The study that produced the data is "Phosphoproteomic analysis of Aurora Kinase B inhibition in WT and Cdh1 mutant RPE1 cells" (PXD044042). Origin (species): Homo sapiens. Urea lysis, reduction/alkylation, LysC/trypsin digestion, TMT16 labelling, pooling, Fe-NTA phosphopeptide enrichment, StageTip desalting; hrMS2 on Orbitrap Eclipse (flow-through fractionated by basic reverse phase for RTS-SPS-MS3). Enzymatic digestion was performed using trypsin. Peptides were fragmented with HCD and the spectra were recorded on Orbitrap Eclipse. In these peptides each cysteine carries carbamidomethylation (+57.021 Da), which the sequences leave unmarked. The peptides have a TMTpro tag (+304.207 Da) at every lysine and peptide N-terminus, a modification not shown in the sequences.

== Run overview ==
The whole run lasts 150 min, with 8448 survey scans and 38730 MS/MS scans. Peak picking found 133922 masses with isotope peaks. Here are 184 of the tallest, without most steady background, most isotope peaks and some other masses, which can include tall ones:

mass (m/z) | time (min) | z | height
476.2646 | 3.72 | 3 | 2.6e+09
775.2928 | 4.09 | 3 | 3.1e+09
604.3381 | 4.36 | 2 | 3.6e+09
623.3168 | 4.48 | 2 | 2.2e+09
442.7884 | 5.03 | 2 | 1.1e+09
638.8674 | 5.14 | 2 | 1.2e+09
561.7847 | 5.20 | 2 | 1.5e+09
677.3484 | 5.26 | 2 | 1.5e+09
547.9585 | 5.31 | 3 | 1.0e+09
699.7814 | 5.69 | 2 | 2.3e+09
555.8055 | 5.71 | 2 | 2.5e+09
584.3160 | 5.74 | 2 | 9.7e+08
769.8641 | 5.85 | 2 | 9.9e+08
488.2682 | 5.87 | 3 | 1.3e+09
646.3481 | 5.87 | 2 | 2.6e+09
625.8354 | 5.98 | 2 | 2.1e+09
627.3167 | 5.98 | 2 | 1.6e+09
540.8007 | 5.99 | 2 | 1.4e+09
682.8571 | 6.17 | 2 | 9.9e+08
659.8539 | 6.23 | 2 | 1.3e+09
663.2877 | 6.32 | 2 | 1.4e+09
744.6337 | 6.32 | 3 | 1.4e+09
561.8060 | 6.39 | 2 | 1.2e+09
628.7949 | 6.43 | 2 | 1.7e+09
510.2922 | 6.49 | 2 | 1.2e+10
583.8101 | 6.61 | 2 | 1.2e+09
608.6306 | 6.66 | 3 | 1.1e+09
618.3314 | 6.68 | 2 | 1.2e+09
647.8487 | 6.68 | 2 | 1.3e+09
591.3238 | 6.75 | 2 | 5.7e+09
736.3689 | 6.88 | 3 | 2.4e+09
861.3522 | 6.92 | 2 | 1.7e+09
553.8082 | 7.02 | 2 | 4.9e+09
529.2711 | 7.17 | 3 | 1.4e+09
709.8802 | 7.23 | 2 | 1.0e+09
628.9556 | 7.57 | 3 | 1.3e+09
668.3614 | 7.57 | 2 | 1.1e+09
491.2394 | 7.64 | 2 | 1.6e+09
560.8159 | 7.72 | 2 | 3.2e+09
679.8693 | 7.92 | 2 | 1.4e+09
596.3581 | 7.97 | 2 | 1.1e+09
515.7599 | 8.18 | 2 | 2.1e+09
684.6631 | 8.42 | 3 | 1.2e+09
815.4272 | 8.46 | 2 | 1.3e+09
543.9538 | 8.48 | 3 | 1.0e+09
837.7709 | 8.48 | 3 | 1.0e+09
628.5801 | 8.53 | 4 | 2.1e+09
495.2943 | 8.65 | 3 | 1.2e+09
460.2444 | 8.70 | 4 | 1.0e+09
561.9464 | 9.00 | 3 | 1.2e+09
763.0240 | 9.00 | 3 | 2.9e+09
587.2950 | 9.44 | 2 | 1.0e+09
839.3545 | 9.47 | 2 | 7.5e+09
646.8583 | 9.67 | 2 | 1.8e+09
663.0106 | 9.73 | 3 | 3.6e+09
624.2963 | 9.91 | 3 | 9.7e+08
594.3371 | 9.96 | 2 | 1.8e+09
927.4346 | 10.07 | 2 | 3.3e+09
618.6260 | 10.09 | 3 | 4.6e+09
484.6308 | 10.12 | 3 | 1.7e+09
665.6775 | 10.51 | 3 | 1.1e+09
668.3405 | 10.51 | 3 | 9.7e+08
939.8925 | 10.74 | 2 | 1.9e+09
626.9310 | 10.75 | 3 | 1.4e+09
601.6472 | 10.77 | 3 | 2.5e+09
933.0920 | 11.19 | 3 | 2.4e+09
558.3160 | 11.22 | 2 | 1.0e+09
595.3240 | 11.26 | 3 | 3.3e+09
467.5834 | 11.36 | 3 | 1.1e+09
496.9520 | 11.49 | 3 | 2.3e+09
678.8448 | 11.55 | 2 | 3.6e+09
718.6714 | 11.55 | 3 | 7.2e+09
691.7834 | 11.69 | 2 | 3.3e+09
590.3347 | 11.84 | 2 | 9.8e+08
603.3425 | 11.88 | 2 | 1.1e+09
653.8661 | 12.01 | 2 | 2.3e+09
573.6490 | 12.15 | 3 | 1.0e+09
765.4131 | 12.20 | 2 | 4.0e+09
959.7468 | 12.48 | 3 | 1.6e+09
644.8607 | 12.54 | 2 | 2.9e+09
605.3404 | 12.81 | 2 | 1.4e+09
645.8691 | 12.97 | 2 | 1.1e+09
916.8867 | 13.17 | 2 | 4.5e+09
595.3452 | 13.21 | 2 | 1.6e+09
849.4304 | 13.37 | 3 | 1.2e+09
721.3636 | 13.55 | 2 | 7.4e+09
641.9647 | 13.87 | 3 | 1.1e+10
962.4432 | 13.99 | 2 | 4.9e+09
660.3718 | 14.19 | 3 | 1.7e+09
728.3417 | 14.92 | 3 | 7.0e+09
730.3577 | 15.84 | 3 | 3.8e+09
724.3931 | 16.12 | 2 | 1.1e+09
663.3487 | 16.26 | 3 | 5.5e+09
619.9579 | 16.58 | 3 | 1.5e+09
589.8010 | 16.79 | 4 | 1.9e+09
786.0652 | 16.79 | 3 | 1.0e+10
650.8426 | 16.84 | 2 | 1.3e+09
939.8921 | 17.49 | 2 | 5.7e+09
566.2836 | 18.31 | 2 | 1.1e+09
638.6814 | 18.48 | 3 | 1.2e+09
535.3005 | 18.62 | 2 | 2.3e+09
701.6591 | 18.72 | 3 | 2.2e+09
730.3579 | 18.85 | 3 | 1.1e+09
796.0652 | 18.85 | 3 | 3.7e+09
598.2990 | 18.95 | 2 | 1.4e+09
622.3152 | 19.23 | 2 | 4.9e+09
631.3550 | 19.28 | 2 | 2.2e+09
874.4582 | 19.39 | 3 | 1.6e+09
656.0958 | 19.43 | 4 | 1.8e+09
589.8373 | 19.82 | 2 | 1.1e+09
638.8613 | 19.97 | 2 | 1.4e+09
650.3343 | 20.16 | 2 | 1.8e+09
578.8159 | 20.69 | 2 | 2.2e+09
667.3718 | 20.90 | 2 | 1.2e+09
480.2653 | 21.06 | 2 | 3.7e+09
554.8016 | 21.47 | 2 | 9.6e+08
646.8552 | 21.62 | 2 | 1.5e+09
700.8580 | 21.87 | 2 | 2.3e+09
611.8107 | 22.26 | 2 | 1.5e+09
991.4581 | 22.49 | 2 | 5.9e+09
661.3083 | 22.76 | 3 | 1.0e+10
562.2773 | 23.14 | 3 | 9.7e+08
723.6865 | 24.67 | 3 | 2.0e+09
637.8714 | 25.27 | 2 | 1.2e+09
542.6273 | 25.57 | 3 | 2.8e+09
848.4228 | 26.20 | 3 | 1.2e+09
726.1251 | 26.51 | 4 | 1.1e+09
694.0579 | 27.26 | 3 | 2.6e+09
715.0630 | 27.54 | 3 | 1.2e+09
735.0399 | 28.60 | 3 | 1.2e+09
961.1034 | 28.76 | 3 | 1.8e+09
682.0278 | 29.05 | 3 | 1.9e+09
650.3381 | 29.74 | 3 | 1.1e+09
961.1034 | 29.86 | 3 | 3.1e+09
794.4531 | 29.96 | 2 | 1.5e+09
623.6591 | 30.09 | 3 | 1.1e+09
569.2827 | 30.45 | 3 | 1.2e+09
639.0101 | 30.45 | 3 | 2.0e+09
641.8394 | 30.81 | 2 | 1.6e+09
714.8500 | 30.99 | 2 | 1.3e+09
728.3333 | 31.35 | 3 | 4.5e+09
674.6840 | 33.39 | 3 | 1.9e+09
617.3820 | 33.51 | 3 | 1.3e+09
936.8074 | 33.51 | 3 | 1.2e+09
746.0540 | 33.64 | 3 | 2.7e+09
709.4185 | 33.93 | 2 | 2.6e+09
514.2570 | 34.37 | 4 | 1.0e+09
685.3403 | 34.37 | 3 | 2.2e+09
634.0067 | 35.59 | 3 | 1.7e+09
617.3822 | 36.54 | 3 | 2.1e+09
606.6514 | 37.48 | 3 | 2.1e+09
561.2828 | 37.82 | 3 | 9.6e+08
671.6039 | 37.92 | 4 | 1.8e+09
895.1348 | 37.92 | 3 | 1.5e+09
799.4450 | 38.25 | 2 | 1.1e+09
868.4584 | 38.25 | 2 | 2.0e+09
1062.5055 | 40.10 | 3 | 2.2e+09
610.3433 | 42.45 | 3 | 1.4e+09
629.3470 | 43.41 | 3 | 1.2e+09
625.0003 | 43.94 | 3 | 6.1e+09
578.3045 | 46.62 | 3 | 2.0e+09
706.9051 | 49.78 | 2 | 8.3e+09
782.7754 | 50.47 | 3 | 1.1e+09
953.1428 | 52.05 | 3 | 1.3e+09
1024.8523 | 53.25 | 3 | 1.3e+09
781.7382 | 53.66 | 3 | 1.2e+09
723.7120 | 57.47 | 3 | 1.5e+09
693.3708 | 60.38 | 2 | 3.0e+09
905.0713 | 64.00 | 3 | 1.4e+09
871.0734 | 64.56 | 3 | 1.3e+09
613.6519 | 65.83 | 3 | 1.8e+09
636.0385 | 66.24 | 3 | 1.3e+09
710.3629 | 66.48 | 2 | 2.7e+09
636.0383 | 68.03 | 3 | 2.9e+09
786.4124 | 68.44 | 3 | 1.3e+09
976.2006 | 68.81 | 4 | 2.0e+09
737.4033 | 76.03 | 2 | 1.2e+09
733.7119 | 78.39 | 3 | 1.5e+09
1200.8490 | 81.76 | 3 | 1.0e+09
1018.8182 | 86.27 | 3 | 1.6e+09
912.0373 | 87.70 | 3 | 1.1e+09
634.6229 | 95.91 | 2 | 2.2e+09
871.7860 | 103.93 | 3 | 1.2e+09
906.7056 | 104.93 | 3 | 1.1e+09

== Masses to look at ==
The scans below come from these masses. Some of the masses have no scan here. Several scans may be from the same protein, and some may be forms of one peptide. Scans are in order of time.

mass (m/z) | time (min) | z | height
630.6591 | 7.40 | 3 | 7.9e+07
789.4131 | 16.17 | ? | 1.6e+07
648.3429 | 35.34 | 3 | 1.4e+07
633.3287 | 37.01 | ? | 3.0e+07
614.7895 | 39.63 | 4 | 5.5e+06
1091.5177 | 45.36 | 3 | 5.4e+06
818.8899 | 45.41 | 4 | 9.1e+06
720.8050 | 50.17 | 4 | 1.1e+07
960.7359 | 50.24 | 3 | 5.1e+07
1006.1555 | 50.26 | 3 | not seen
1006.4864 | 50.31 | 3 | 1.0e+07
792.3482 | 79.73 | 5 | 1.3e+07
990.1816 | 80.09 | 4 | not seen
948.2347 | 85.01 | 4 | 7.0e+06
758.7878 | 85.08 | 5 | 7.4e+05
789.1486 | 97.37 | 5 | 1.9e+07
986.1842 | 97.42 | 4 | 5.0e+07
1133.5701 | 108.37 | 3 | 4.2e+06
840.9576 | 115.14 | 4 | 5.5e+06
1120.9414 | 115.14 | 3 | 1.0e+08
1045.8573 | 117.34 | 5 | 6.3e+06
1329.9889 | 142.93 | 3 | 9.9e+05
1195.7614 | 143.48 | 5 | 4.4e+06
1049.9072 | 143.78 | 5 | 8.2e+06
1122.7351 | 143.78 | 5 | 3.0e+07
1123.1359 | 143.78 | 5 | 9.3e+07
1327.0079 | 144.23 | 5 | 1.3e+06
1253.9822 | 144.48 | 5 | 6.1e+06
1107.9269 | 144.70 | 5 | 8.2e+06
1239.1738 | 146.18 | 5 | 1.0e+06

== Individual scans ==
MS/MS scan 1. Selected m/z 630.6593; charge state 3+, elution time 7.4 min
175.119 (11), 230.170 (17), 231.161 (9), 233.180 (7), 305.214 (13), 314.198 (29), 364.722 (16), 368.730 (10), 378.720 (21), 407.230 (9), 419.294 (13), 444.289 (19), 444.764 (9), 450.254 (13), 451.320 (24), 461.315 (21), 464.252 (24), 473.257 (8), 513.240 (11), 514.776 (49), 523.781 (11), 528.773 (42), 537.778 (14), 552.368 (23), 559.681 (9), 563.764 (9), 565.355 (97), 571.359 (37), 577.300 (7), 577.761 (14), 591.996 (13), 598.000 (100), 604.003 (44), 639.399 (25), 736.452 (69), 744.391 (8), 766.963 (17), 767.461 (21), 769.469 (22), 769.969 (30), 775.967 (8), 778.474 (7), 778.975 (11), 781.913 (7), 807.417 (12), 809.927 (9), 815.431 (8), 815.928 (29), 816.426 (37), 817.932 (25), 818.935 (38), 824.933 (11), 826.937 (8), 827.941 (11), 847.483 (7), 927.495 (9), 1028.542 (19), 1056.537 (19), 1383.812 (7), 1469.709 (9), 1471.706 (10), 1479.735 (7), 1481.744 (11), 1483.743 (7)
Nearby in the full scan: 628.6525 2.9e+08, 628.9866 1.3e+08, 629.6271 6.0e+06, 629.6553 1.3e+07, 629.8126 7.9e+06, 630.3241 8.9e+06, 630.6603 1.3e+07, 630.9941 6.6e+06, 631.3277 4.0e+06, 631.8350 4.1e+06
Best hit: RPS[Phospho]EGNEPSTK (secure, 99%)
Ions assigned: 451.320 = y1, 552.368 = y2, 639.399 = y3, 736.452 = y4, 368.730 = y4^2+, 461.315 = b1, 231.161 = b1^2+, 513.240 = b6^2+, 577.761 = b7^2+, 847.483 = y5-H2O, 314.198 = b3-H3PO4^2+, 378.720 = b4-H3PO4^2+, 407.230 = b5-H3PO4^2+, 927.495 = b6-H3PO4, 464.252 = b6-H3PO4^2+, 1056.537 = b7-H3PO4, 528.773 = b7-H3PO4^2+, 577.300 = b8-H3PO4^2+, 598.000 = precursor-H3PO4^3+, 305.214 = intact tag

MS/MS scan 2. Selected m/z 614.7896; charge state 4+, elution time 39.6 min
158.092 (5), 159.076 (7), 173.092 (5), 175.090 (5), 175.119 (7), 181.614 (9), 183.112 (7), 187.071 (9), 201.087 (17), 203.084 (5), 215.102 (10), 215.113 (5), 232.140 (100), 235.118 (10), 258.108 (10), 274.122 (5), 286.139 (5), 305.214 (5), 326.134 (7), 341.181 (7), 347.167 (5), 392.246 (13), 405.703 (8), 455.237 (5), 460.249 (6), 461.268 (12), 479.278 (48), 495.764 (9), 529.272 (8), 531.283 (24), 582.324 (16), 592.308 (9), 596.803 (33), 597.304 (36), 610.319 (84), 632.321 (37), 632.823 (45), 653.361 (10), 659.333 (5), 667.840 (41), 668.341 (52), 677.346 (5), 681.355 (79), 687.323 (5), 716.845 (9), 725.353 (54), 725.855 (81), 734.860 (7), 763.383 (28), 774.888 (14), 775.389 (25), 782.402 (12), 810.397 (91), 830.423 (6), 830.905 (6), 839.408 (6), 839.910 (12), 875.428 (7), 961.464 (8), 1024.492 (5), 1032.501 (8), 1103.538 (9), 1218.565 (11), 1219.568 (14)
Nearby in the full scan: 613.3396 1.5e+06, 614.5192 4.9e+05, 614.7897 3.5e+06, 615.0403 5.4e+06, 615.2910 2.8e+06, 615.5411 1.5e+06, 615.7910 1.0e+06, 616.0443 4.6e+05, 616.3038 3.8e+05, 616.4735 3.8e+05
Best hit: SSMAEVDAAMAARPHS[Phospho]IDGR (secure, 99%)
Ions assigned: 175.119 = y1, 232.140 = y2, 347.167 = y3, 460.249 = y4, 392.246 = b1, 479.278 = b2, 610.319 = b3, 681.355 = b4, 810.397 = b5, 1024.492 = b7, 158.092 = y1-NH3, 215.113 = y2-NH3, 529.272 = y5-H3PO4, 763.383 = y7-H3PO4, 495.764 = y9-H3PO4^2+, 531.283 = y10-H3PO4^2+, 596.803 = y11-H3PO4^2+, 632.321 = y12-H3PO4^2+, 667.840 = y13-H3PO4^2+, 725.353 = y14-H3PO4^2+, 774.888 = y15-H3PO4^2+, 839.408 = y16-H3PO4^2+, 461.268 = b2-H2O, 592.308 = b3-H2O, 582.324 = a3, 653.361 = a4, 782.402 = a5, 159.076 = int. DA-CO, 173.092 = int. AE-CO, 175.090 = int. MA-CO, 187.071 = int. DA, 201.087 = int. AE, 203.084 = int. MA, 215.102 = int. VD, 235.118 = int. PH, 258.108 = int. DAA, 274.122 = int. AAM, 286.139 = int. VDA, 305.214 = intact tag, 597.304 = y11-H3PO4^2+ 13C, 632.823 = y12-H3PO4^2+ 13C, 668.341 = y13-H3PO4^2+ 13C, 725.855 = y14-H3PO4^2+ 13C, 775.389 = y15-H3PO4^2+ 13C

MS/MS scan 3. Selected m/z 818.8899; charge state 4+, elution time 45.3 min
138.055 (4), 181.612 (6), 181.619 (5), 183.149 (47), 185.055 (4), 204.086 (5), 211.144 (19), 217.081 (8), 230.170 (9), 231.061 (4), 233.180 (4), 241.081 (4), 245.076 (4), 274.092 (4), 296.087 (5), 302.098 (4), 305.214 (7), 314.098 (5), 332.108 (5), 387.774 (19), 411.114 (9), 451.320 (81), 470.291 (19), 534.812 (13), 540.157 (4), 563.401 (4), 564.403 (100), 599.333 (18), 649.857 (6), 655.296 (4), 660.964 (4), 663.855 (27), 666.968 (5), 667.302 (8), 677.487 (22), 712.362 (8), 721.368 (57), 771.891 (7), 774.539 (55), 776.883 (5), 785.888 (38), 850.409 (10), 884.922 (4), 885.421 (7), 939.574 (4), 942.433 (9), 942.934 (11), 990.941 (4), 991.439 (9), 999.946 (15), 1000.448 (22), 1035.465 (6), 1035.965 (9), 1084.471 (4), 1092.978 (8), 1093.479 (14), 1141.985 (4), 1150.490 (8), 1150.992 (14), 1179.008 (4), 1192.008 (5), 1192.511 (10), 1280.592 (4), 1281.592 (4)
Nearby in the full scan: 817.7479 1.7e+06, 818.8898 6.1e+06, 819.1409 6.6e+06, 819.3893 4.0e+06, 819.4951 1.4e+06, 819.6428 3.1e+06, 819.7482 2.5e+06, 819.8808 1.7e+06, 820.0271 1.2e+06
Best hit: SKDEEEDEES[Phospho]DDADDTPILK (secure, 99%)
Ions assigned: 451.320 = y1, 564.403 = y2, 677.487 = y3, 774.539 = y4, 387.774 = y4^2+, 939.574 = b3, 470.291 = b3^2+, 534.812 = b4^2+, 599.333 = b5^2+, 663.855 = b6^2+, 721.368 = b7^2+, 785.888 = b8^2+, 850.409 = b9^2+, 712.362 = b7-H2O^2+, 776.883 = b8-H2O^2+, 884.922 = b10-H3PO4^2+, 942.433 = b11-H3PO4^2+, 999.946 = b12-H3PO4^2+, 1035.465 = b13-H3PO4^2+, 1092.978 = b14-H3PO4^2+, 1150.490 = b15-H3PO4^2+, 183.149 = int. PI-CO, 211.144 = int. PI, 217.081 = int. DT, 231.061 = int. DD, 245.076 = int. DE, 302.098 = int. DDA, 314.098 = int. DDT-H2O, 332.108 = int. DDT, 305.214 = intact tag, 885.421 = b10-H3PO4^2+ 13C, 942.934 = b11-H3PO4^2+ 13C, 1000.448 = b12-H3PO4^2+ 13C, 1035.965 = b13-H3PO4^2+ 13C, 1093.479 = b14-H3PO4^2+ 13C, 1150.992 = b15-H3PO4^2+ 13C

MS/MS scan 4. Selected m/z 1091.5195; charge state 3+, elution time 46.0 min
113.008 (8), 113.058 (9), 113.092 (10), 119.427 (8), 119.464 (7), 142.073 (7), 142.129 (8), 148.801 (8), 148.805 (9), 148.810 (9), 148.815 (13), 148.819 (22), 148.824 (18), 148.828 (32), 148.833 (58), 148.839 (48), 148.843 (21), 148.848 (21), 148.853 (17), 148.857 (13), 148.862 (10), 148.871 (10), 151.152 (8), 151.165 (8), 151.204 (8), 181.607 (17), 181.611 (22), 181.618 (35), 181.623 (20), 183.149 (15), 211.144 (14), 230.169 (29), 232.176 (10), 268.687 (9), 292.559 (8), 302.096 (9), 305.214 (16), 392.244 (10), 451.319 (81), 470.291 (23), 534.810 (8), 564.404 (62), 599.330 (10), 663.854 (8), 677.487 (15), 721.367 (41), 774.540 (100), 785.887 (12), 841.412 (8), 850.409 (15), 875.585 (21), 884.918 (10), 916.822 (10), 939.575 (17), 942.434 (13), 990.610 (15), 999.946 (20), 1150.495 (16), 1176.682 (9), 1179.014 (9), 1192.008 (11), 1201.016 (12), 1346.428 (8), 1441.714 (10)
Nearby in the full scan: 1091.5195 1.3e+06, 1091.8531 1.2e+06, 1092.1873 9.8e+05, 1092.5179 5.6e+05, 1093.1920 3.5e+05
The same neutral mass as scan 3, at another charge. Shared peaks include that scan's b6^2+, b7^2+, b8^2+, b9^2+, y1, y2, y3 and y4.
Best hit: SKDEEEDEES[Phospho]DDADDTPILK (secure, 99%)
Ions assigned: 451.319 = y1, 564.404 = y2, 677.487 = y3, 774.540 = y4, 875.585 = y5, 990.610 = y6, 1176.682 = y8, 392.244 = b1, 939.575 = b3, 470.291 = b3^2+, 534.810 = b4^2+, 599.330 = b5^2+, 663.854 = b6^2+, 1441.714 = b7, 721.367 = b7^2+, 785.887 = b8^2+, 850.409 = b9^2+, 841.412 = b9-H2O^2+, 884.918 = b10-H3PO4^2+, 942.434 = b11-H3PO4^2+, 999.946 = b12-H3PO4^2+, 1150.495 = b15-H3PO4^2+, 1201.016 = b16-H3PO4^2+, 183.149 = int. PI-CO, 211.144 = int. PI, 302.096 = int. DDA, 305.214 = intact tag

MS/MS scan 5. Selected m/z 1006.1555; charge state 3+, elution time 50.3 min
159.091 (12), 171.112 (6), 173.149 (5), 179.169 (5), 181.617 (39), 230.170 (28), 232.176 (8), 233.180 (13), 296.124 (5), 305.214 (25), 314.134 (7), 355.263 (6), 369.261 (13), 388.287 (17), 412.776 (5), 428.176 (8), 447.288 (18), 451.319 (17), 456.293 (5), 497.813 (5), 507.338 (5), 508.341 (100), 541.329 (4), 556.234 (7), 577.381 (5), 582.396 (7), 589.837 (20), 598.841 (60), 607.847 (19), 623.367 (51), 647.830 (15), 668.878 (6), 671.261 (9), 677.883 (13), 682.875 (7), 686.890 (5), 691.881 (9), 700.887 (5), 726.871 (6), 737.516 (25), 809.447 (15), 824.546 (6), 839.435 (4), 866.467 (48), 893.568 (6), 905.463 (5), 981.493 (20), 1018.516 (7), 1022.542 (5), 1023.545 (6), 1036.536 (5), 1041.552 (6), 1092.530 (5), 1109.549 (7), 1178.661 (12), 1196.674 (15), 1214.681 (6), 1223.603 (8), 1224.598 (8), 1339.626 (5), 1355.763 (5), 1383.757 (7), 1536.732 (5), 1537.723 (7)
Best hit: KSS[Phospho]TSDWPTDNQDGWDGK (probable, 90%); or KSST[Phospho]SDWPTDNQDGWDGK (outside chance, 10%)
Ions assigned (top candidate): 451.319 = y1, 508.341 = y2, 623.367 = y3, 809.447 = y4, 866.467 = y5, 981.493 = y6, 1109.549 = y7, 1223.603 = y8, 1536.732 = y11, 737.516 = b1, 369.261 = b1^2+, 824.546 = b2, 412.776 = b2^2+, 647.830 = b6^2+, 1092.530 = y7-NH3, 893.568 = b3-H3PO4, 447.288 = b3-H3PO4^2+, 497.813 = b4-H3PO4^2+, 541.329 = b5-H3PO4^2+, 1196.674 = b6-H3PO4, 598.841 = b6-H3PO4^2+, 691.881 = b7-H3PO4^2+, 905.463 = b11-H3PO4^2+, 296.124 = int. PTD-H2O, 314.134 = int. PTD, 428.176 = int. PTDN, 556.234 = int. PTDNQ, 671.261 = int. PTDNQD, 159.091 = imm. W, 305.214 = intact tag, 1224.598 = y8 13C, 1537.723 = y11 13C

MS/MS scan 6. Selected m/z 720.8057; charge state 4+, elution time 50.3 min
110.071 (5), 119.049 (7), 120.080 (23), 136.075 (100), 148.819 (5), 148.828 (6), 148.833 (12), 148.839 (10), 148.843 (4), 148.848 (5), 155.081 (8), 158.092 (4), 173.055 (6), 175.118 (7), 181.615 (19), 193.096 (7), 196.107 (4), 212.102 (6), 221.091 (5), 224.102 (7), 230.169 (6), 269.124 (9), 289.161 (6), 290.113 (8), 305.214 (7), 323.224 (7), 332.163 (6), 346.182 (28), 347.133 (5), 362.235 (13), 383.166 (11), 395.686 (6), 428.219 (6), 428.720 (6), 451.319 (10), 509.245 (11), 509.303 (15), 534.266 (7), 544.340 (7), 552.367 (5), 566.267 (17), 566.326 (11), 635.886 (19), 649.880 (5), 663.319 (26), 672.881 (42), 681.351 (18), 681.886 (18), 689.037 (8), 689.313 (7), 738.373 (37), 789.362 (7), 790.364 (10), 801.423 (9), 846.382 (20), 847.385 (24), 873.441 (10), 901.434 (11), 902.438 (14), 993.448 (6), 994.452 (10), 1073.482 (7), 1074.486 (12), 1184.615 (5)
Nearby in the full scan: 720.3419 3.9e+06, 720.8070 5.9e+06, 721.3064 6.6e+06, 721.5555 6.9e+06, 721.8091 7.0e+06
Best hit: GFGDGYNGYGGGPGGGNFGGS[Phospho]PGYGGGR as its M+1 isotope (secure, 98%)
Ions assigned: 175.118 = y1, 289.161 = y3, 346.182 = y4, 509.245 = y5, 566.267 = y6, 663.319 = y7, 332.163 = y7^2+, 362.235 = b1, 509.303 = b2, 566.326 = b3, 681.351 = b4, 738.373 = b5, 901.434 = b6, 158.092 = y1-NH3, 789.362 = y9-H3PO4, 846.382 = y10-H3PO4, 993.448 = y11-H3PO4, 873.441 = a6, 155.081 = int. GP, 173.055 = int. GD, 193.096 = int. GY-CO, 212.102 = int. GGP, 221.091 = int. GY, 269.124 = int. GGGP, 383.166 = int. PGGGN, 120.080 = imm. F, 136.075 = imm. Y, 305.214 = intact tag, 790.364 = y9-H3PO4 13C, 847.385 = y10-H3PO4 13C, 902.438 = b6 13C, 994.452 = y11-H3PO4 13C

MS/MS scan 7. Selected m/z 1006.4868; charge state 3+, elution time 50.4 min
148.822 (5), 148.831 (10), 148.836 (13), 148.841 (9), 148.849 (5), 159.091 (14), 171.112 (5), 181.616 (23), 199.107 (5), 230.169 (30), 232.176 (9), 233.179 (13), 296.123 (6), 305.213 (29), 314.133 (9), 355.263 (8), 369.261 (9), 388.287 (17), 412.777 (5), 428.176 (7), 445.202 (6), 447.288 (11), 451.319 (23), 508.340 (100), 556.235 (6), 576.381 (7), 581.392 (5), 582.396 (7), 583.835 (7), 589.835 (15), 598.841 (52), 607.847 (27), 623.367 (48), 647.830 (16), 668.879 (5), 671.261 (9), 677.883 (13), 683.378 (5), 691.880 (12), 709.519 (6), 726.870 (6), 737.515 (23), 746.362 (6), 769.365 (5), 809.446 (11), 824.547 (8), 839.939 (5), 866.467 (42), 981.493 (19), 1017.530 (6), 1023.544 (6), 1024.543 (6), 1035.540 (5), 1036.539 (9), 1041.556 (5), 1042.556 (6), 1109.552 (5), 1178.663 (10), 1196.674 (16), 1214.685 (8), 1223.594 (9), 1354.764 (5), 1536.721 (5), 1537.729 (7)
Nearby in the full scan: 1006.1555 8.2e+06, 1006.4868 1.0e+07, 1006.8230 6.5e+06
Best hit: KSS[Phospho]TSDWPTDNQDGWDGK as its M+1 isotope (probable, 85%); or KSSTS[Phospho]DWPTDNQDGWDGK as its M+1 isotope (outside chance, 10%)
Ions assigned (top candidate): 451.319 = y1, 508.340 = y2, 623.367 = y3, 809.446 = y4, 866.467 = y5, 981.493 = y6, 1109.552 = y7, 1223.594 = y8, 1536.721 = y11, 737.515 = b1, 369.261 = b1^2+, 824.547 = b2, 412.777 = b2^2+, 647.830 = b6^2+, 447.288 = b3-H3PO4^2+, 1196.674 = b6-H3PO4, 598.841 = b6-H3PO4^2+, 691.880 = b7-H3PO4^2+, 709.519 = a1, 171.112 = int. PT-CO, 199.107 = int. PT, 296.123 = int. PTD-H2O, 314.133 = int. PTD, 428.176 = int. PTDN, 556.235 = int. PTDNQ, 671.261 = int. PTDNQD, 159.091 = imm. W, 305.213 = intact tag, 1537.729 = y11 13C

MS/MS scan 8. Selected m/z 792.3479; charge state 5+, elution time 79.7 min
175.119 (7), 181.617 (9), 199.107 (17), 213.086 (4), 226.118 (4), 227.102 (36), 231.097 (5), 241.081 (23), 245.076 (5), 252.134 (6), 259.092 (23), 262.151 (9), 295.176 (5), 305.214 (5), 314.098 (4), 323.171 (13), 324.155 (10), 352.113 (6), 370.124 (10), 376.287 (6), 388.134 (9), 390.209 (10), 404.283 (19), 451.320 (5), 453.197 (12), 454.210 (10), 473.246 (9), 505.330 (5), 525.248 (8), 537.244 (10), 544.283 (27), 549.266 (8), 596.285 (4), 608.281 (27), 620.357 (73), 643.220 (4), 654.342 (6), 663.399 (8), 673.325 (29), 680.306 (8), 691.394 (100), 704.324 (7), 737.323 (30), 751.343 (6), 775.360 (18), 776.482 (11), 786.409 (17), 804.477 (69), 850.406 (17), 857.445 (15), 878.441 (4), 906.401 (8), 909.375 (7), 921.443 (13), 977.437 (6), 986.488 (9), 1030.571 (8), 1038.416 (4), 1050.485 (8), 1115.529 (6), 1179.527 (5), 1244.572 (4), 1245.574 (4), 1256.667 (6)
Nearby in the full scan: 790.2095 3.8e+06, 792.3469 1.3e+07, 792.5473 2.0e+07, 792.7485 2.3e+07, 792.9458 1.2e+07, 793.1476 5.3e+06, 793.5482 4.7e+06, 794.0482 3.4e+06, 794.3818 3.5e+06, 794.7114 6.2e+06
Best hit: VTDALPEPEPPGAMAAS[Phospho]EDEEEEEEALEAM[Oxidation]QSR (secure, 99%)
Ions assigned: 175.119 = y1, 262.151 = y2, 390.209 = y3, 537.244 = y4, 608.281 = y5, 737.323 = y6, 850.406 = y7, 921.443 = y8, 1050.485 = y9, 1179.527 = y10, 404.283 = b1, 505.330 = b2, 620.357 = b3, 691.394 = b4, 804.477 = b5, 1030.571 = b7, 1256.667 = b9, 473.246 = y4-CH4SO, 544.283 = y5-CH4SO, 673.325 = y6-CH4SO, 786.409 = y7-CH4SO, 857.445 = y8-CH4SO, 986.488 = y9-CH4SO, 1115.529 = y10-CH4SO, 1244.572 = y11-CH4SO, 376.287 = a1, 663.399 = a4, 776.482 = a5, 199.107 = int. PE-CO, 226.118 = int. PGA, 227.102 = int. PE, 231.097 = int. EE-CO, 241.081 = int. EE-H2O, 245.076 = int. ED, 252.134 = int. PPG, 259.092 = int. EE, 323.171 = int. PPGA, 324.155 = int. PEP, 370.124 = int. EEE-H2O, 388.134 = int. EEE, 453.197 = int. PEPE, 454.210 = int. PPGAM, 525.248 = int. PPGAMA, 549.266 = int. PEPPGA, 305.214 = intact tag, 1245.574 = y11-CH4SO 13C

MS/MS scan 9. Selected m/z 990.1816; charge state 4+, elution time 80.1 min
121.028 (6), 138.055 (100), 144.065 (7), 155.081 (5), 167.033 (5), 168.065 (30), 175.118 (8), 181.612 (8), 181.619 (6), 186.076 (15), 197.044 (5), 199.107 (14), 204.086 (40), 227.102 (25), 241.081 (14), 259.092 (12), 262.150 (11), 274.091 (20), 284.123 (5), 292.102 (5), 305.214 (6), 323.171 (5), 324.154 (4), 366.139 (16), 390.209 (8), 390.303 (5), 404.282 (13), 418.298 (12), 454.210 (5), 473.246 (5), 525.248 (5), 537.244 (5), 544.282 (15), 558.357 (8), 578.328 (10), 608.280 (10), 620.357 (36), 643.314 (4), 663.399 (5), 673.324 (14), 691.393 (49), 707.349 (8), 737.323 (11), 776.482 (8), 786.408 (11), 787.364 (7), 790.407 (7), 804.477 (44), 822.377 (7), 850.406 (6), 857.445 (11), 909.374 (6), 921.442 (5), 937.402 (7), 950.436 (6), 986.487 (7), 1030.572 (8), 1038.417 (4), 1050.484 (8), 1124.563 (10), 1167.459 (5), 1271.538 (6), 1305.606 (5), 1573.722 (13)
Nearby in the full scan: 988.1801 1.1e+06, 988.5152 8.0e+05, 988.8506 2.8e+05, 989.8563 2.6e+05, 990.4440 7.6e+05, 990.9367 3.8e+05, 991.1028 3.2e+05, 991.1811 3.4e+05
Same neutral mass as scan 8, at another charge and at about the same time. Shared peaks include scan 8's y2, y3, y4, y5, y6, y7, y8 and y9.
Best hit: VTDALPEPEPPGAMAAS[Phospho]EDEEEEEEALEAM[Oxidation]QSR (probable, 90%)
Ions assigned: 175.118 = y1, 262.150 = y2, 390.209 = y3, 537.244 = y4, 608.280 = y5, 737.323 = y6, 850.406 = y7, 921.442 = y8, 1050.484 = y9, 404.282 = b1, 620.357 = b3, 691.393 = b4, 804.477 = b5, 1030.572 = b7, 473.246 = y4-CH4SO, 544.282 = y5-CH4SO, 673.324 = y6-CH4SO, 786.408 = y7-CH4SO, 857.445 = y8-CH4SO, 986.487 = y9-CH4SO, 663.399 = a4, 776.482 = a5, 323.171 = int. PPGA, 324.154 = int. PEP, 454.210 = int. PPGAM, 525.248 = int. PPGAMA, 305.214 = intact tag

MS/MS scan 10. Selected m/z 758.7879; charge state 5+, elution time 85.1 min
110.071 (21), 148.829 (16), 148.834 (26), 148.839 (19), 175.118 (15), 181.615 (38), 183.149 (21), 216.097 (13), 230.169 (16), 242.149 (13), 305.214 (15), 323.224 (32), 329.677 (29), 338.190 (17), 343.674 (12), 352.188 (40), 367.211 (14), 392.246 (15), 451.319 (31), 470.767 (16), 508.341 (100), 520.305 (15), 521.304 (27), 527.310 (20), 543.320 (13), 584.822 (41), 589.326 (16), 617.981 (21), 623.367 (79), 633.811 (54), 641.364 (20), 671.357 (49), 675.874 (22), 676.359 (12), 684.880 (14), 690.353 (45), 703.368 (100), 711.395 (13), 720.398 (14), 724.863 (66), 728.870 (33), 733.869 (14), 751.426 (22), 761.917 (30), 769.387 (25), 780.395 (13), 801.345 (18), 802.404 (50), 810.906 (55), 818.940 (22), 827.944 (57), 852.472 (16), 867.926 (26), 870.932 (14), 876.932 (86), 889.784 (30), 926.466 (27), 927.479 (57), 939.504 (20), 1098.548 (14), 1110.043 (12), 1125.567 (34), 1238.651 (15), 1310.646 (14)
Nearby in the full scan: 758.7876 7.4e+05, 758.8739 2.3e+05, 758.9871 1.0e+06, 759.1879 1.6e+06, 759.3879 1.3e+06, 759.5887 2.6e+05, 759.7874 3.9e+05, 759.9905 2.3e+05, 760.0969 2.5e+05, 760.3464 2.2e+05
Best hit: AQRPNS[Phospho]LDLSATNVLDGSSIQIGESTQDGK (secure, 99%)
Ions assigned: 451.319 = y1, 508.341 = y2, 623.367 = y3, 751.426 = y4, 852.472 = y5, 939.504 = y6, 1125.567 = y8, 1238.651 = y9, 633.811 = b8^2+, 690.353 = b9^2+, 733.869 = b10^2+, 769.387 = b11^2+, 876.932 = b13^2+, 926.466 = b14^2+, 367.211 = y4-H2O^2+, 470.767 = b6-H3PO4^2+, 527.310 = b7-H3PO4^2+, 584.822 = b8-H3PO4^2+, 641.364 = b9-H3PO4^2+, 684.880 = b10-H3PO4^2+, 724.863 = b10-H2O^2+, 720.398 = b11-H3PO4^2+, 810.906 = b12-H2O^2+, 827.944 = b13-H3PO4^2+, 867.926 = b13-H2O^2+, 216.097 = int. TN, 242.149 = int. IQ, 305.214 = intact tag

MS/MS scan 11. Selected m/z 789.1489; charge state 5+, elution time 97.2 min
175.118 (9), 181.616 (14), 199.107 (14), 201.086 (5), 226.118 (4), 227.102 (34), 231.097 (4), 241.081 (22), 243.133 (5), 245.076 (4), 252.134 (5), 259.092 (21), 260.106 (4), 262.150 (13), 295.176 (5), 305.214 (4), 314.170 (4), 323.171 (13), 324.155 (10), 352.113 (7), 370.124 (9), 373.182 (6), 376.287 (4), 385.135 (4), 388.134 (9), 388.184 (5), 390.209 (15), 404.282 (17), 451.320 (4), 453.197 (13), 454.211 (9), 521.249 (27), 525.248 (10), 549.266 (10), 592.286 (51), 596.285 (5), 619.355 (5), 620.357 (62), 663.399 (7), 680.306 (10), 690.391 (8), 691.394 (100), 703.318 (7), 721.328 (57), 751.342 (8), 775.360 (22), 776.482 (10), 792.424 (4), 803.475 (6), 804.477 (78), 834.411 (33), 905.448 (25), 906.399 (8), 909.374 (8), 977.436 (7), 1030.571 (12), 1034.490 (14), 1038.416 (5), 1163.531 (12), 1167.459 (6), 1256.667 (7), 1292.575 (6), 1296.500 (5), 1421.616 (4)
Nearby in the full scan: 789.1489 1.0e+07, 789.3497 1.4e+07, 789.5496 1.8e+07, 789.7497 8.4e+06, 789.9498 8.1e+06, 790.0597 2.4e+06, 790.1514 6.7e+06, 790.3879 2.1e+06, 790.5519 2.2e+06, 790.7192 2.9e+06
Against scan 9, the neutral mass is about 15.99 Da lighter. Shared peaks include that scan's b1, b3, b4, b5, b7, y1, y2 and y3. Moved by the same mass: that scan's y4 to 521.249, y5 to 592.286, y6 to 721.328, y7 to 834.411, y8 to 905.448.
Best hit: VTDALPEPEPPGAMAAS[Phospho]EDEEEEEEALEAMQSR (secure, 99%)
Ions assigned: 175.118 = y1, 262.150 = y2, 390.209 = y3, 521.249 = y4, 592.286 = y5, 721.328 = y6, 834.411 = y7, 905.448 = y8, 1034.490 = y9, 1163.531 = y10, 1292.575 = y11, 1421.616 = y12, 404.282 = b1, 620.357 = b3, 691.394 = b4, 804.477 = b5, 1030.571 = b7, 1256.667 = b9, 373.182 = y3-NH3, 703.318 = y6-H2O, 376.287 = a1, 663.399 = a4, 776.482 = a5, 199.107 = int. PE-CO, 201.086 = int. EA, 226.118 = int. PGA, 227.102 = int. PE, 231.097 = int. EE-CO, 241.081 = int. EE-H2O, 243.133 = int. LE, 245.076 = int. ED, 252.134 = int. PPG, 259.092 = int. EE, 260.106 = int. MQ, 314.170 = int. EAL, 323.171 = int. PPGA, 324.155 = int. PEP, 370.124 = int. EEE-H2O, 388.134 = int. EEE, 453.197 = int. PEPE, 454.211 = int. PPGAM, 525.248 = int. PPGAMA, 549.266 = int. PEPPGA, 305.214 = intact tag

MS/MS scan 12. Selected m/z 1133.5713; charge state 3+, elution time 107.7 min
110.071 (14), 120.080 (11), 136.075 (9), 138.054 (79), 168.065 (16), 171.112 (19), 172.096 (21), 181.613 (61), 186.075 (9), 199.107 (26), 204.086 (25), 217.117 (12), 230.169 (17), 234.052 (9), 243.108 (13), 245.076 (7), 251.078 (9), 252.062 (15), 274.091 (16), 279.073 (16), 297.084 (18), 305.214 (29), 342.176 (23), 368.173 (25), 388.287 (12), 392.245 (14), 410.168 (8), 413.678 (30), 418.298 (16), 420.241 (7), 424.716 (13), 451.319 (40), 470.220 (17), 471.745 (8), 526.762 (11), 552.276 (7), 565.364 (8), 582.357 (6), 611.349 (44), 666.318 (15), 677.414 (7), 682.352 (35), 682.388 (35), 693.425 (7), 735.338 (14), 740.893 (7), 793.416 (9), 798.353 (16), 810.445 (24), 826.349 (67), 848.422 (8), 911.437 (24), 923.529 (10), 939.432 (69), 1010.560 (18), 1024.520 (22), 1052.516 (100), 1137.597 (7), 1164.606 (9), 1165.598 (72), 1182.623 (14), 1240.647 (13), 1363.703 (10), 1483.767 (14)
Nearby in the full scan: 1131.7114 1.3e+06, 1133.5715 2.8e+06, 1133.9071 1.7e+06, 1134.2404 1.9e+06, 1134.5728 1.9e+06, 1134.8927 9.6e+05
Best hit: none found

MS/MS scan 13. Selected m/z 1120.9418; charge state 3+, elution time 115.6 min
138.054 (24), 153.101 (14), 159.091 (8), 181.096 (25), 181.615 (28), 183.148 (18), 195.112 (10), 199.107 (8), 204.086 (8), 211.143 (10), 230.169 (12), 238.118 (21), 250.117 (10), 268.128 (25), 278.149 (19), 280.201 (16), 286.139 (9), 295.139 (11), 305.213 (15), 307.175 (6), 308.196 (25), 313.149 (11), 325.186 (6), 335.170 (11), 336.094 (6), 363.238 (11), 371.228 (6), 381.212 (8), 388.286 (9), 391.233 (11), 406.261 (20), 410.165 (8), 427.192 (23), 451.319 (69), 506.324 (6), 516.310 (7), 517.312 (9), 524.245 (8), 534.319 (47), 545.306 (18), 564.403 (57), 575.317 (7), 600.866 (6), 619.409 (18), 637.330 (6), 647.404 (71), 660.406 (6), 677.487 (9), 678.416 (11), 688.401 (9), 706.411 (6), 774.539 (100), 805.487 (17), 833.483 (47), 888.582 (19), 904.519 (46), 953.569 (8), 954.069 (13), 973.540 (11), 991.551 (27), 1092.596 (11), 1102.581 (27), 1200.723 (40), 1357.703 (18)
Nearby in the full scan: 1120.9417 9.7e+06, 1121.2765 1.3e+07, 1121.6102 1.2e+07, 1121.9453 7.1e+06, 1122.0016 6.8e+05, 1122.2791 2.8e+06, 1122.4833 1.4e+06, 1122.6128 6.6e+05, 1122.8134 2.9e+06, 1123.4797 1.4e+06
Best hit: TQLWASEPGT[Phospho]PPLPTSLPSQNPILK (probable, 90%)
Ions assigned: 451.319 = y1, 564.403 = y2, 677.487 = y3, 774.539 = y4, 888.582 = y5, 1200.723 = y8, 600.866 = y8^2+, 953.569 = y15^2+, 1357.703 = y22^2+, 406.261 = b1, 534.319 = b2, 647.404 = b3, 833.483 = b4, 904.519 = b5, 991.551 = b6, 516.310 = b2-H2O, 973.540 = b6-H2O, 1102.581 = b7-H2O, 506.324 = a2, 619.409 = a3, 805.487 = a4, 181.096 = int. PT-H2O, 183.148 = int. PL-CO, 195.112 = int. PP, 199.107 = int. PT, 211.143 = int. PL, 268.128 = int. PTS-H2O, 286.139 = int. PTS, 295.139 = int. PSQ-H2O, 308.196 = int. PPL, 313.149 = int. PSQ, 325.186 = int. NPI, 336.094 = int. PGT[Phospho], 427.192 = int. PSQN, 524.245 = int. PSQNP, 637.330 = int. PSQNPI, 159.091 = imm. W, 305.213 = intact tag, 954.069 = y15^2+ 13C

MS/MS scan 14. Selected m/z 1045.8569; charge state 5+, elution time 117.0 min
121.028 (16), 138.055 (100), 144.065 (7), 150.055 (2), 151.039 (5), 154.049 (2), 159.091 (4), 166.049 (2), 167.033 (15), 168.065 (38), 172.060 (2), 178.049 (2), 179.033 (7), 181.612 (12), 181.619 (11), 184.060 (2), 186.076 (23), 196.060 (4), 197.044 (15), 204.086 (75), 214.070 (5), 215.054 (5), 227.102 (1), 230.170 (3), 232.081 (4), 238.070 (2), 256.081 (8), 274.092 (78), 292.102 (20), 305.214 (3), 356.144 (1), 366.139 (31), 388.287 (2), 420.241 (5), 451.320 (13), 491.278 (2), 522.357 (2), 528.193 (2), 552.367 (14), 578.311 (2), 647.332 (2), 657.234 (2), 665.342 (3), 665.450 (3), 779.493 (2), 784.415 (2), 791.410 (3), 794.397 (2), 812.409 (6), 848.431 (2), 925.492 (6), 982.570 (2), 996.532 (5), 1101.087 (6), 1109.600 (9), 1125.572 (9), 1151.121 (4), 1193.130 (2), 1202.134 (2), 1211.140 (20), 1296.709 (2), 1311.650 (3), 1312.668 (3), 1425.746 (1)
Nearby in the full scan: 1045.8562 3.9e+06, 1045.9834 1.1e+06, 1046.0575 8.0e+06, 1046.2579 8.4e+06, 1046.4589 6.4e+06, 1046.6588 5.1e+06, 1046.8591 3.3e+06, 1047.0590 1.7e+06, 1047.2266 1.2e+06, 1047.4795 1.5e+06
Best hit: DASSFLAEWQNITK, glycosylated (about 3007 Da of glycan, composition uncertain) (probable, 90%)
Ions assigned: 451.320 = y1, 552.367 = y2, 665.450 = y3, 779.493 = y4, 420.241 = b1, 491.278 = b2, 578.311 = b3, 665.342 = b4, 812.409 = b5, 925.492 = b6, 996.532 = b7, 1125.572 = b8, 1311.650 = b9, 647.332 = b4-H2O, 794.397 = b5-H2O, 784.415 = a5, 138.055 = ox HexNAc fragment, 144.065 = ox HexNAc fragment, 168.065 = ox HexNAc-2H2O, 186.076 = ox HexNAc-H2O, 204.086 = ox HexNAc, 274.092 = ox NeuAc-H2O, 292.102 = ox NeuAc, 366.139 = ox HexHexNAc, 528.193 = ox Hex2HexNAc, 657.234 = ox HexHexNAcNeuAc, 1109.600 = Y0^2+, 1211.140 = Y1^2+, 159.091 = imm. W, 305.214 = intact tag

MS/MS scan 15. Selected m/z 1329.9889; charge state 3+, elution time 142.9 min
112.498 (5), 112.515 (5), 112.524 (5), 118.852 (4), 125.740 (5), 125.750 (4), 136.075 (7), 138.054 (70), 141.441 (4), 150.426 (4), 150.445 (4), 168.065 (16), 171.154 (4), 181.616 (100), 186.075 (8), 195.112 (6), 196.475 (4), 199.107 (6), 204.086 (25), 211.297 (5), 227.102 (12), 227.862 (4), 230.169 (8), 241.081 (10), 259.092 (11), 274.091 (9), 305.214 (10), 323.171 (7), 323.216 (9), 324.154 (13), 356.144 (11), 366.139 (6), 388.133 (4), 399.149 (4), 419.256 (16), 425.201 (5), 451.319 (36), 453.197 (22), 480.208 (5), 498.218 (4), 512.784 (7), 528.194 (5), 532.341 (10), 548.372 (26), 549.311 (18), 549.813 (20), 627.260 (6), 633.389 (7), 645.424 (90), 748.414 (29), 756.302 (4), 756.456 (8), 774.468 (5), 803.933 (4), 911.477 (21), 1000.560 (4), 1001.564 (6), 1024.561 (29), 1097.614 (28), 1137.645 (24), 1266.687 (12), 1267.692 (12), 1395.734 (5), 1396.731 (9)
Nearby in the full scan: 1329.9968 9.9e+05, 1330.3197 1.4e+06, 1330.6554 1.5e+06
Best hit: NITDYLIEEVSAEEEELLGS[Phospho]SGGAPPEEPPK (outside chance, 35%); or NITDYLIEEVS[Phospho]AEEEELLGSSGGAPPEEPPK (outside chance, 30%); or NITDYLIEEVSAEEEELLGSS[Phospho]GGAPPEEPPK (outside chance, 30%)
Ions assigned (top candidate): 451.319 = y1, 548.372 = y2, 645.424 = y3, 323.216 = y3^2+, 774.468 = y4, 1000.560 = y6, 1097.614 = y7, 549.311 = y7^2+, 419.256 = b1, 532.341 = b2, 633.389 = b3, 748.414 = b4, 911.477 = b5, 1024.561 = b6, 1137.645 = b7, 1266.687 = b8, 1395.734 = b9, 756.456 = y4-H2O, 195.112 = int. PP, 199.107 = int. PE-CO, 227.102 = int. PE, 241.081 = int. EE-H2O, 259.092 = int. EE, 323.171 = int. GAPP, 324.154 = int. PPE, 356.144 = int. PEE, 388.133 = int. EEE, 453.197 = int. PPEE, 136.075 = imm. Y, 305.214 = intact tag, 549.813 = y7^2+ 13C, 1001.564 = y6 13C, 1267.692 = b8 13C, 1396.731 = b9 13C

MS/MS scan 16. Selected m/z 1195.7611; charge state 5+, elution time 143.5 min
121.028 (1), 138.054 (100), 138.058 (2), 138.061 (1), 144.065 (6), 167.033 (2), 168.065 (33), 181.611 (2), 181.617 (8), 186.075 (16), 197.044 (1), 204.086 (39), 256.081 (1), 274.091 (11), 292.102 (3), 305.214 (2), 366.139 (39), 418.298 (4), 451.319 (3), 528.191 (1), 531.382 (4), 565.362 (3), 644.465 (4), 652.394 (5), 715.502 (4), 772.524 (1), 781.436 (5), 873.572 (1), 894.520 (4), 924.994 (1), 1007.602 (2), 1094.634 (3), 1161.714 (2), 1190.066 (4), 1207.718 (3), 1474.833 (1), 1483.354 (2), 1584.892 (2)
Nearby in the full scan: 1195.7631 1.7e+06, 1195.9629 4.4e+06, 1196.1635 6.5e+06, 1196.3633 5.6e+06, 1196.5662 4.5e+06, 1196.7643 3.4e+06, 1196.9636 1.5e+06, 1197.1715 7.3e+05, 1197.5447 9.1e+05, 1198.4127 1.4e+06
Best hit: LLIAGTNSSDLQQILSLLESNK plus an N-glycan near 3009 Da; its composition is open (probable, 90%)
Ions assigned: 451.319 = y1, 565.362 = y2, 652.394 = y3, 781.436 = y4, 894.520 = y5, 1007.602 = y6, 1094.634 = y7, 1207.718 = y8, 418.298 = b1, 531.382 = b2, 644.465 = b3, 715.502 = b4, 772.524 = b5, 873.572 = b6, 138.054 = ox HexNAc fragment, 144.065 = ox HexNAc fragment, 168.065 = ox HexNAc-2H2O, 186.075 = ox HexNAc-H2O, 204.086 = ox HexNAc, 274.091 = ox NeuAc-H2O, 292.102 = ox NeuAc, 366.139 = ox HexHexNAc, 528.191 = ox Hex2HexNAc, 1483.354 = Y0^2+, 1584.892 = Y1^2+, 305.214 = intact tag

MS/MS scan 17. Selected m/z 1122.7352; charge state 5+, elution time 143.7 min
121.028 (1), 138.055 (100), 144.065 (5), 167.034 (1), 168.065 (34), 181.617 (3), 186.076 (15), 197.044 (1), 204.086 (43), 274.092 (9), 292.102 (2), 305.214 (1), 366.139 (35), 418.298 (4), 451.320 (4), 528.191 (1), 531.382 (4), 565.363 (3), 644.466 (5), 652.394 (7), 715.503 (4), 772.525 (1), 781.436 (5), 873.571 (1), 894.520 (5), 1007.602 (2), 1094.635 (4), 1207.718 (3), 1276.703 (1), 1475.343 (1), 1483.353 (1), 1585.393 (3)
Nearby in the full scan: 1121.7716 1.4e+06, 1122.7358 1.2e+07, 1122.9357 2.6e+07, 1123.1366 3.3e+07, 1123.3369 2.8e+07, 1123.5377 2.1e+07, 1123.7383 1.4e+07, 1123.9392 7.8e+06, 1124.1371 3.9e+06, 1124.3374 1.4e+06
Best hit: unknown

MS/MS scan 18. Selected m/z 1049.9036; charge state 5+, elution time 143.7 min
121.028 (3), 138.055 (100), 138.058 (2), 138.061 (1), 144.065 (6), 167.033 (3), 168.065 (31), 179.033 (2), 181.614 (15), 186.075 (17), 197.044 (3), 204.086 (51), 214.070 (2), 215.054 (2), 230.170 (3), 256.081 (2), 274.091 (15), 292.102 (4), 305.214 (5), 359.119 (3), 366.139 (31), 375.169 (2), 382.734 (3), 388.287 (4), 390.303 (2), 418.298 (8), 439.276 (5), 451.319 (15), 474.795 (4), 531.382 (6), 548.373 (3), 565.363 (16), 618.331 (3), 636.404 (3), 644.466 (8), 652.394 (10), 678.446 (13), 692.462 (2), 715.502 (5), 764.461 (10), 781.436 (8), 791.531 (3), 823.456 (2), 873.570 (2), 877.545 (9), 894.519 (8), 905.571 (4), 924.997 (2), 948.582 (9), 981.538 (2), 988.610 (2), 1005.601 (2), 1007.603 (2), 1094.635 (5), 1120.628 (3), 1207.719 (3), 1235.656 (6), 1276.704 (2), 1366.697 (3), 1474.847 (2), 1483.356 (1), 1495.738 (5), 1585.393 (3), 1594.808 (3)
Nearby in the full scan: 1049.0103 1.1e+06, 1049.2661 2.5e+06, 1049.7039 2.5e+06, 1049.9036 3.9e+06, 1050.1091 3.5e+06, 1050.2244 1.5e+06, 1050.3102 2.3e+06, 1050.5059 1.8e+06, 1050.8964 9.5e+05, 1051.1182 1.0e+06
Best hit: unknown

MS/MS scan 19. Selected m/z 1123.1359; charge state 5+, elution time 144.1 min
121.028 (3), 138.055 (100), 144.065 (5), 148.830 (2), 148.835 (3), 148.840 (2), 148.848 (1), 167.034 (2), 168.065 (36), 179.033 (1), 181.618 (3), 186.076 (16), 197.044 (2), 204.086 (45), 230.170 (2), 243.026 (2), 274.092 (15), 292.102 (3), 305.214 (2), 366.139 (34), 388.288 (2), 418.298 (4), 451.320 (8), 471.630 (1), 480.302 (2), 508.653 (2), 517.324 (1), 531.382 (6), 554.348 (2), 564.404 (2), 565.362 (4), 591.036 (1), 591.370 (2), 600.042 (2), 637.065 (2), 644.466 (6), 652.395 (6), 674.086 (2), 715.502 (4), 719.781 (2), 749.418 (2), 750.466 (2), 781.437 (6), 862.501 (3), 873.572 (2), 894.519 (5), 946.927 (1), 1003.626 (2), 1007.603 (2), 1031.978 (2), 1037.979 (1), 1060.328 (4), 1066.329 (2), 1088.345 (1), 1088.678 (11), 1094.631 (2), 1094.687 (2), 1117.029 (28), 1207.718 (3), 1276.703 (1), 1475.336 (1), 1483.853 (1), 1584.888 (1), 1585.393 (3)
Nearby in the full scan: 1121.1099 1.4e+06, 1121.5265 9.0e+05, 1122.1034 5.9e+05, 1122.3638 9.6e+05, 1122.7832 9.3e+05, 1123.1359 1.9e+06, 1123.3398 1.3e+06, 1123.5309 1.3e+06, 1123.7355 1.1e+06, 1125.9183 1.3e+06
Best hit: unknown

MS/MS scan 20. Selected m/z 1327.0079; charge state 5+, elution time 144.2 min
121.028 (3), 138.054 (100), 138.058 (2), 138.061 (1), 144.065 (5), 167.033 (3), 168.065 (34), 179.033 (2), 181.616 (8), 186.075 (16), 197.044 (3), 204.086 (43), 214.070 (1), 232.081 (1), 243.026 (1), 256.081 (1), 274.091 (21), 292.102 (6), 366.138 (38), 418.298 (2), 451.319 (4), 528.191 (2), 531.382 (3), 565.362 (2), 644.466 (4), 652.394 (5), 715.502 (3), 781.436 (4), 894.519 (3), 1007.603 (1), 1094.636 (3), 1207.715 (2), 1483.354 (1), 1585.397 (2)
Best hit: unknown

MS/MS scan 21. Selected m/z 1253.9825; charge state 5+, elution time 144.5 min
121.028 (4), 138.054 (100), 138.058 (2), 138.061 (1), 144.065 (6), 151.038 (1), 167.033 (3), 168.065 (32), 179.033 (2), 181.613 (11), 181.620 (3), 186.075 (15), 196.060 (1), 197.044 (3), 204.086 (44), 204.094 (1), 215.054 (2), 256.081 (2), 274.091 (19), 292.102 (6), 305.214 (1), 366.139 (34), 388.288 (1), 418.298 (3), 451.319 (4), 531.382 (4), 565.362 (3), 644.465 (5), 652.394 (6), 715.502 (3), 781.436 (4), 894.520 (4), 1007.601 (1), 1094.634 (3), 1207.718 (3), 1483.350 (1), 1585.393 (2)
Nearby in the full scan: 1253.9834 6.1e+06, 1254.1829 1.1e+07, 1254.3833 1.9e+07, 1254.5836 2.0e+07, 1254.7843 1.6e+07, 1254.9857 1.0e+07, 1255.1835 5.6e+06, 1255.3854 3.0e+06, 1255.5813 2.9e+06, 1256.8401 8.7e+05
Best hit: not identified

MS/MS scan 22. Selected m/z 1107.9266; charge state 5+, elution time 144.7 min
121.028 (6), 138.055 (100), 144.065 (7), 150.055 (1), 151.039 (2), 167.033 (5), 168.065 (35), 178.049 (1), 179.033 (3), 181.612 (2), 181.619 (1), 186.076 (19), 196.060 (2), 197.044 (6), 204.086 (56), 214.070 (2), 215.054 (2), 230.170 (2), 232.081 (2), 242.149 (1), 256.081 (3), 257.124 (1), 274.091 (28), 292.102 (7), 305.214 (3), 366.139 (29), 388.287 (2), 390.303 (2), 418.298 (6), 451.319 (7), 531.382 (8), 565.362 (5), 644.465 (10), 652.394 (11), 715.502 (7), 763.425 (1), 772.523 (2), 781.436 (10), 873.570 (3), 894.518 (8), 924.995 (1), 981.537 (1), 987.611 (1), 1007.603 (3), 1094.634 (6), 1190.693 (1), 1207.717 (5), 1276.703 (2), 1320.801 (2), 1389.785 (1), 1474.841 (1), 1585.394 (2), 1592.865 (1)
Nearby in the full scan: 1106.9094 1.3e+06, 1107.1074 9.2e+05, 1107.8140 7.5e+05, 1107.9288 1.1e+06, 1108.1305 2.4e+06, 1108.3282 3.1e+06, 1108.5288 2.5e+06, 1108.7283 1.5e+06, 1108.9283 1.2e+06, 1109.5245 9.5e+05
Best hit: unidentified

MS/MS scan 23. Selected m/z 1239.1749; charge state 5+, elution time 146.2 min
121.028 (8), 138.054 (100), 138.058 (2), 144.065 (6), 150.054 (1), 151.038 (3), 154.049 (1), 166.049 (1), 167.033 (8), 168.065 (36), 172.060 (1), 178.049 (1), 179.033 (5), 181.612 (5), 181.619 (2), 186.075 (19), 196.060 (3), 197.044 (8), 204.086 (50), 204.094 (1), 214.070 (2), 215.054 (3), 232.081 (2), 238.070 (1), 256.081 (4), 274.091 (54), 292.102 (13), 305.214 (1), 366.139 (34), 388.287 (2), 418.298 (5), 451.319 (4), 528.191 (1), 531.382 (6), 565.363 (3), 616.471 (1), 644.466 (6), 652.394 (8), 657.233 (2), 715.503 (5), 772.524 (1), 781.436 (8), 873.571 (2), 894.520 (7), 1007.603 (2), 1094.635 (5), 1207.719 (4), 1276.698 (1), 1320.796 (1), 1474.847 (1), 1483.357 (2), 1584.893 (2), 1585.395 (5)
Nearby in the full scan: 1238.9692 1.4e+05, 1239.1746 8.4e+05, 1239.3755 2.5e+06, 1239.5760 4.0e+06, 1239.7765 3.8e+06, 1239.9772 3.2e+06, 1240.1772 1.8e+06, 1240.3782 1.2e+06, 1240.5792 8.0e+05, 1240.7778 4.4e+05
Best hit: LLIAGTN[Glycan:HexNAc6Hex7NeuAc3]SSDLQQILSLLESNK (probable, 90%)
Ions assigned: 451.319 = y1, 565.363 = y2, 652.394 = y3, 781.436 = y4, 894.520 = y5, 1007.603 = y6, 1094.635 = y7, 1207.719 = y8, 1320.796 = y9, 418.298 = b1, 531.382 = b2, 644.466 = b3, 715.503 = b4, 772.524 = b5, 873.571 = b6, 1276.698 = b10, 616.471 = a3, 138.054 = ox HexNAc fragment, 144.065 = ox HexNAc fragment, 168.065 = ox HexNAc-2H2O, 186.075 = ox HexNAc-H2O, 204.086 = ox HexNAc, 274.091 = ox NeuAc-H2O, 292.102 = ox NeuAc, 366.139 = ox HexHexNAc, 528.191 = ox Hex2HexNAc, 657.233 = ox HexHexNAcNeuAc, 1483.357 = Y0^2+, 1584.893 = Y1^2+, 305.214 = intact tag, 1585.395 = Y1^2+ 13C

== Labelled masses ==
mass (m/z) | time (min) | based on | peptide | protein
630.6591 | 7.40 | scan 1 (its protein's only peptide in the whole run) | RPS[Phospho]EGNEPSTK | TMEM237 (rests on one peptide)
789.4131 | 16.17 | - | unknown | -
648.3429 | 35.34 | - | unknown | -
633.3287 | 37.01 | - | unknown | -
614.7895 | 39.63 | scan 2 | SSMAEVDAAMAARPHS[Phospho]IDGR | HNRNPA2B1
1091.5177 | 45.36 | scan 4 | SKDEEEDEES[Phospho]DDADDTPILK | KAT6A
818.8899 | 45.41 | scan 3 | SKDEEEDEES[Phospho]DDADDTPILK | KAT6A
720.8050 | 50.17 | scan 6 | GFGDGYNGYGGGPGGGNFGGS[Phospho]PGYGGGR as its M+1 isotope | HNRNPA2B1
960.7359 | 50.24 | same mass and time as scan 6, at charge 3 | GFGDGYNGYGGGPGGGNFGGS[Phospho]PGYGGGR as its M+1 isotope | HNRNPA2B1
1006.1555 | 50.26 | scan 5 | KSS[Phospho]TSDWPTDNQDGWDGK (site uncertain) | KAT6A
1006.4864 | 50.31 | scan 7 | KSS[Phospho]TSDWPTDNQDGWDGK as its M+1 isotope (site uncertain) | KAT6A
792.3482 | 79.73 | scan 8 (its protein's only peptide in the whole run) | VTDALPEPEPPGAMAAS[Phospho]EDEEEEEEALEAM[Oxidation]QSR | CHMP3 (rests on one peptide)
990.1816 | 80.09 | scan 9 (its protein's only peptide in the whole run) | VTDALPEPEPPGAMAAS[Phospho]EDEEEEEEALEAM[Oxidation]QSR | CHMP3 (rests on one peptide)
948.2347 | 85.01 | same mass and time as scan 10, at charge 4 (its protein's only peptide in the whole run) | AQRPNS[Phospho]LDLSATNVLDGSSIQIGESTQDGK | BMPR2 (rests on one peptide)
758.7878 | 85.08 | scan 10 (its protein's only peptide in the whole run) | AQRPNS[Phospho]LDLSATNVLDGSSIQIGESTQDGK | BMPR2 (rests on one peptide)
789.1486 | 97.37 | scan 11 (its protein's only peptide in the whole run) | VTDALPEPEPPGAMAAS[Phospho]EDEEEEEEALEAMQSR | CHMP3 (rests on one peptide)
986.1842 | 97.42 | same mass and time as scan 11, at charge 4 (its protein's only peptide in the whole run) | VTDALPEPEPPGAMAAS[Phospho]EDEEEEEEALEAMQSR | CHMP3 (rests on one peptide)
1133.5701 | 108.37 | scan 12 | unknown | -
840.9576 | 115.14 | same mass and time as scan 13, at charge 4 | TQLWASEPGT[Phospho]PPLPTSLPSQNPILK | SRRT
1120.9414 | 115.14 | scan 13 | TQLWASEPGT[Phospho]PPLPTSLPSQNPILK | SRRT
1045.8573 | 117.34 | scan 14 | DASSFLAEWQNITK carrying about 3007 Da of N-glycan of unsettled composition | SLC3A2
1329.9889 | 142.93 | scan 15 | NITDYLIEEVSAEEEELLGS[Phospho]SGGAPPEEPPK (site uncertain) | SRRT
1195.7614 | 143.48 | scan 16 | LLIAGTNSSDLQQILSLLESNK with an N-glycan of about 3009 Da, composition not settled | SLC3A2
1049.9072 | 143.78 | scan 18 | unknown | -
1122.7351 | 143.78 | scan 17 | unknown | -
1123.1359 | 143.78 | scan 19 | unknown | -
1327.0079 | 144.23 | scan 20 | unknown | -
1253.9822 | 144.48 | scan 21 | unknown | -
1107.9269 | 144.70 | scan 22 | unknown | -
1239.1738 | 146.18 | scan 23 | LLIAGTN[Glycan:HexNAc6Hex7NeuAc3]SSDLQQILSLLESNK | SLC3A2

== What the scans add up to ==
- Scans 2 and 6: 2 peptides of Heterogeneous nuclear ribonucleoproteins A2/B1 (HNRNPA2B1, P22626). These scans cover residues 70-89 and 239-266 of its 353 residues.
- Scans 3, 4, 5 and 7: 2 peptides of Histone acetyltransferase KAT6A (KAT6A, Q92794). These scans cover residues 446-463 and 1104-1123 of its 2004 residues.
- Scans 13 and 15: 2 peptides of Serrate RNA effector molecule homolog (SRRT, Q9BXP5). These scans cover residues 535-590 of its 876 residues.
- Scans 14, 16 and 23: 2 peptides of Amino acid transporter heavy chain SLC3A2 (SLC3A2, P08195). These scans cover residues 355-368 and 375-396 of its 630 residues.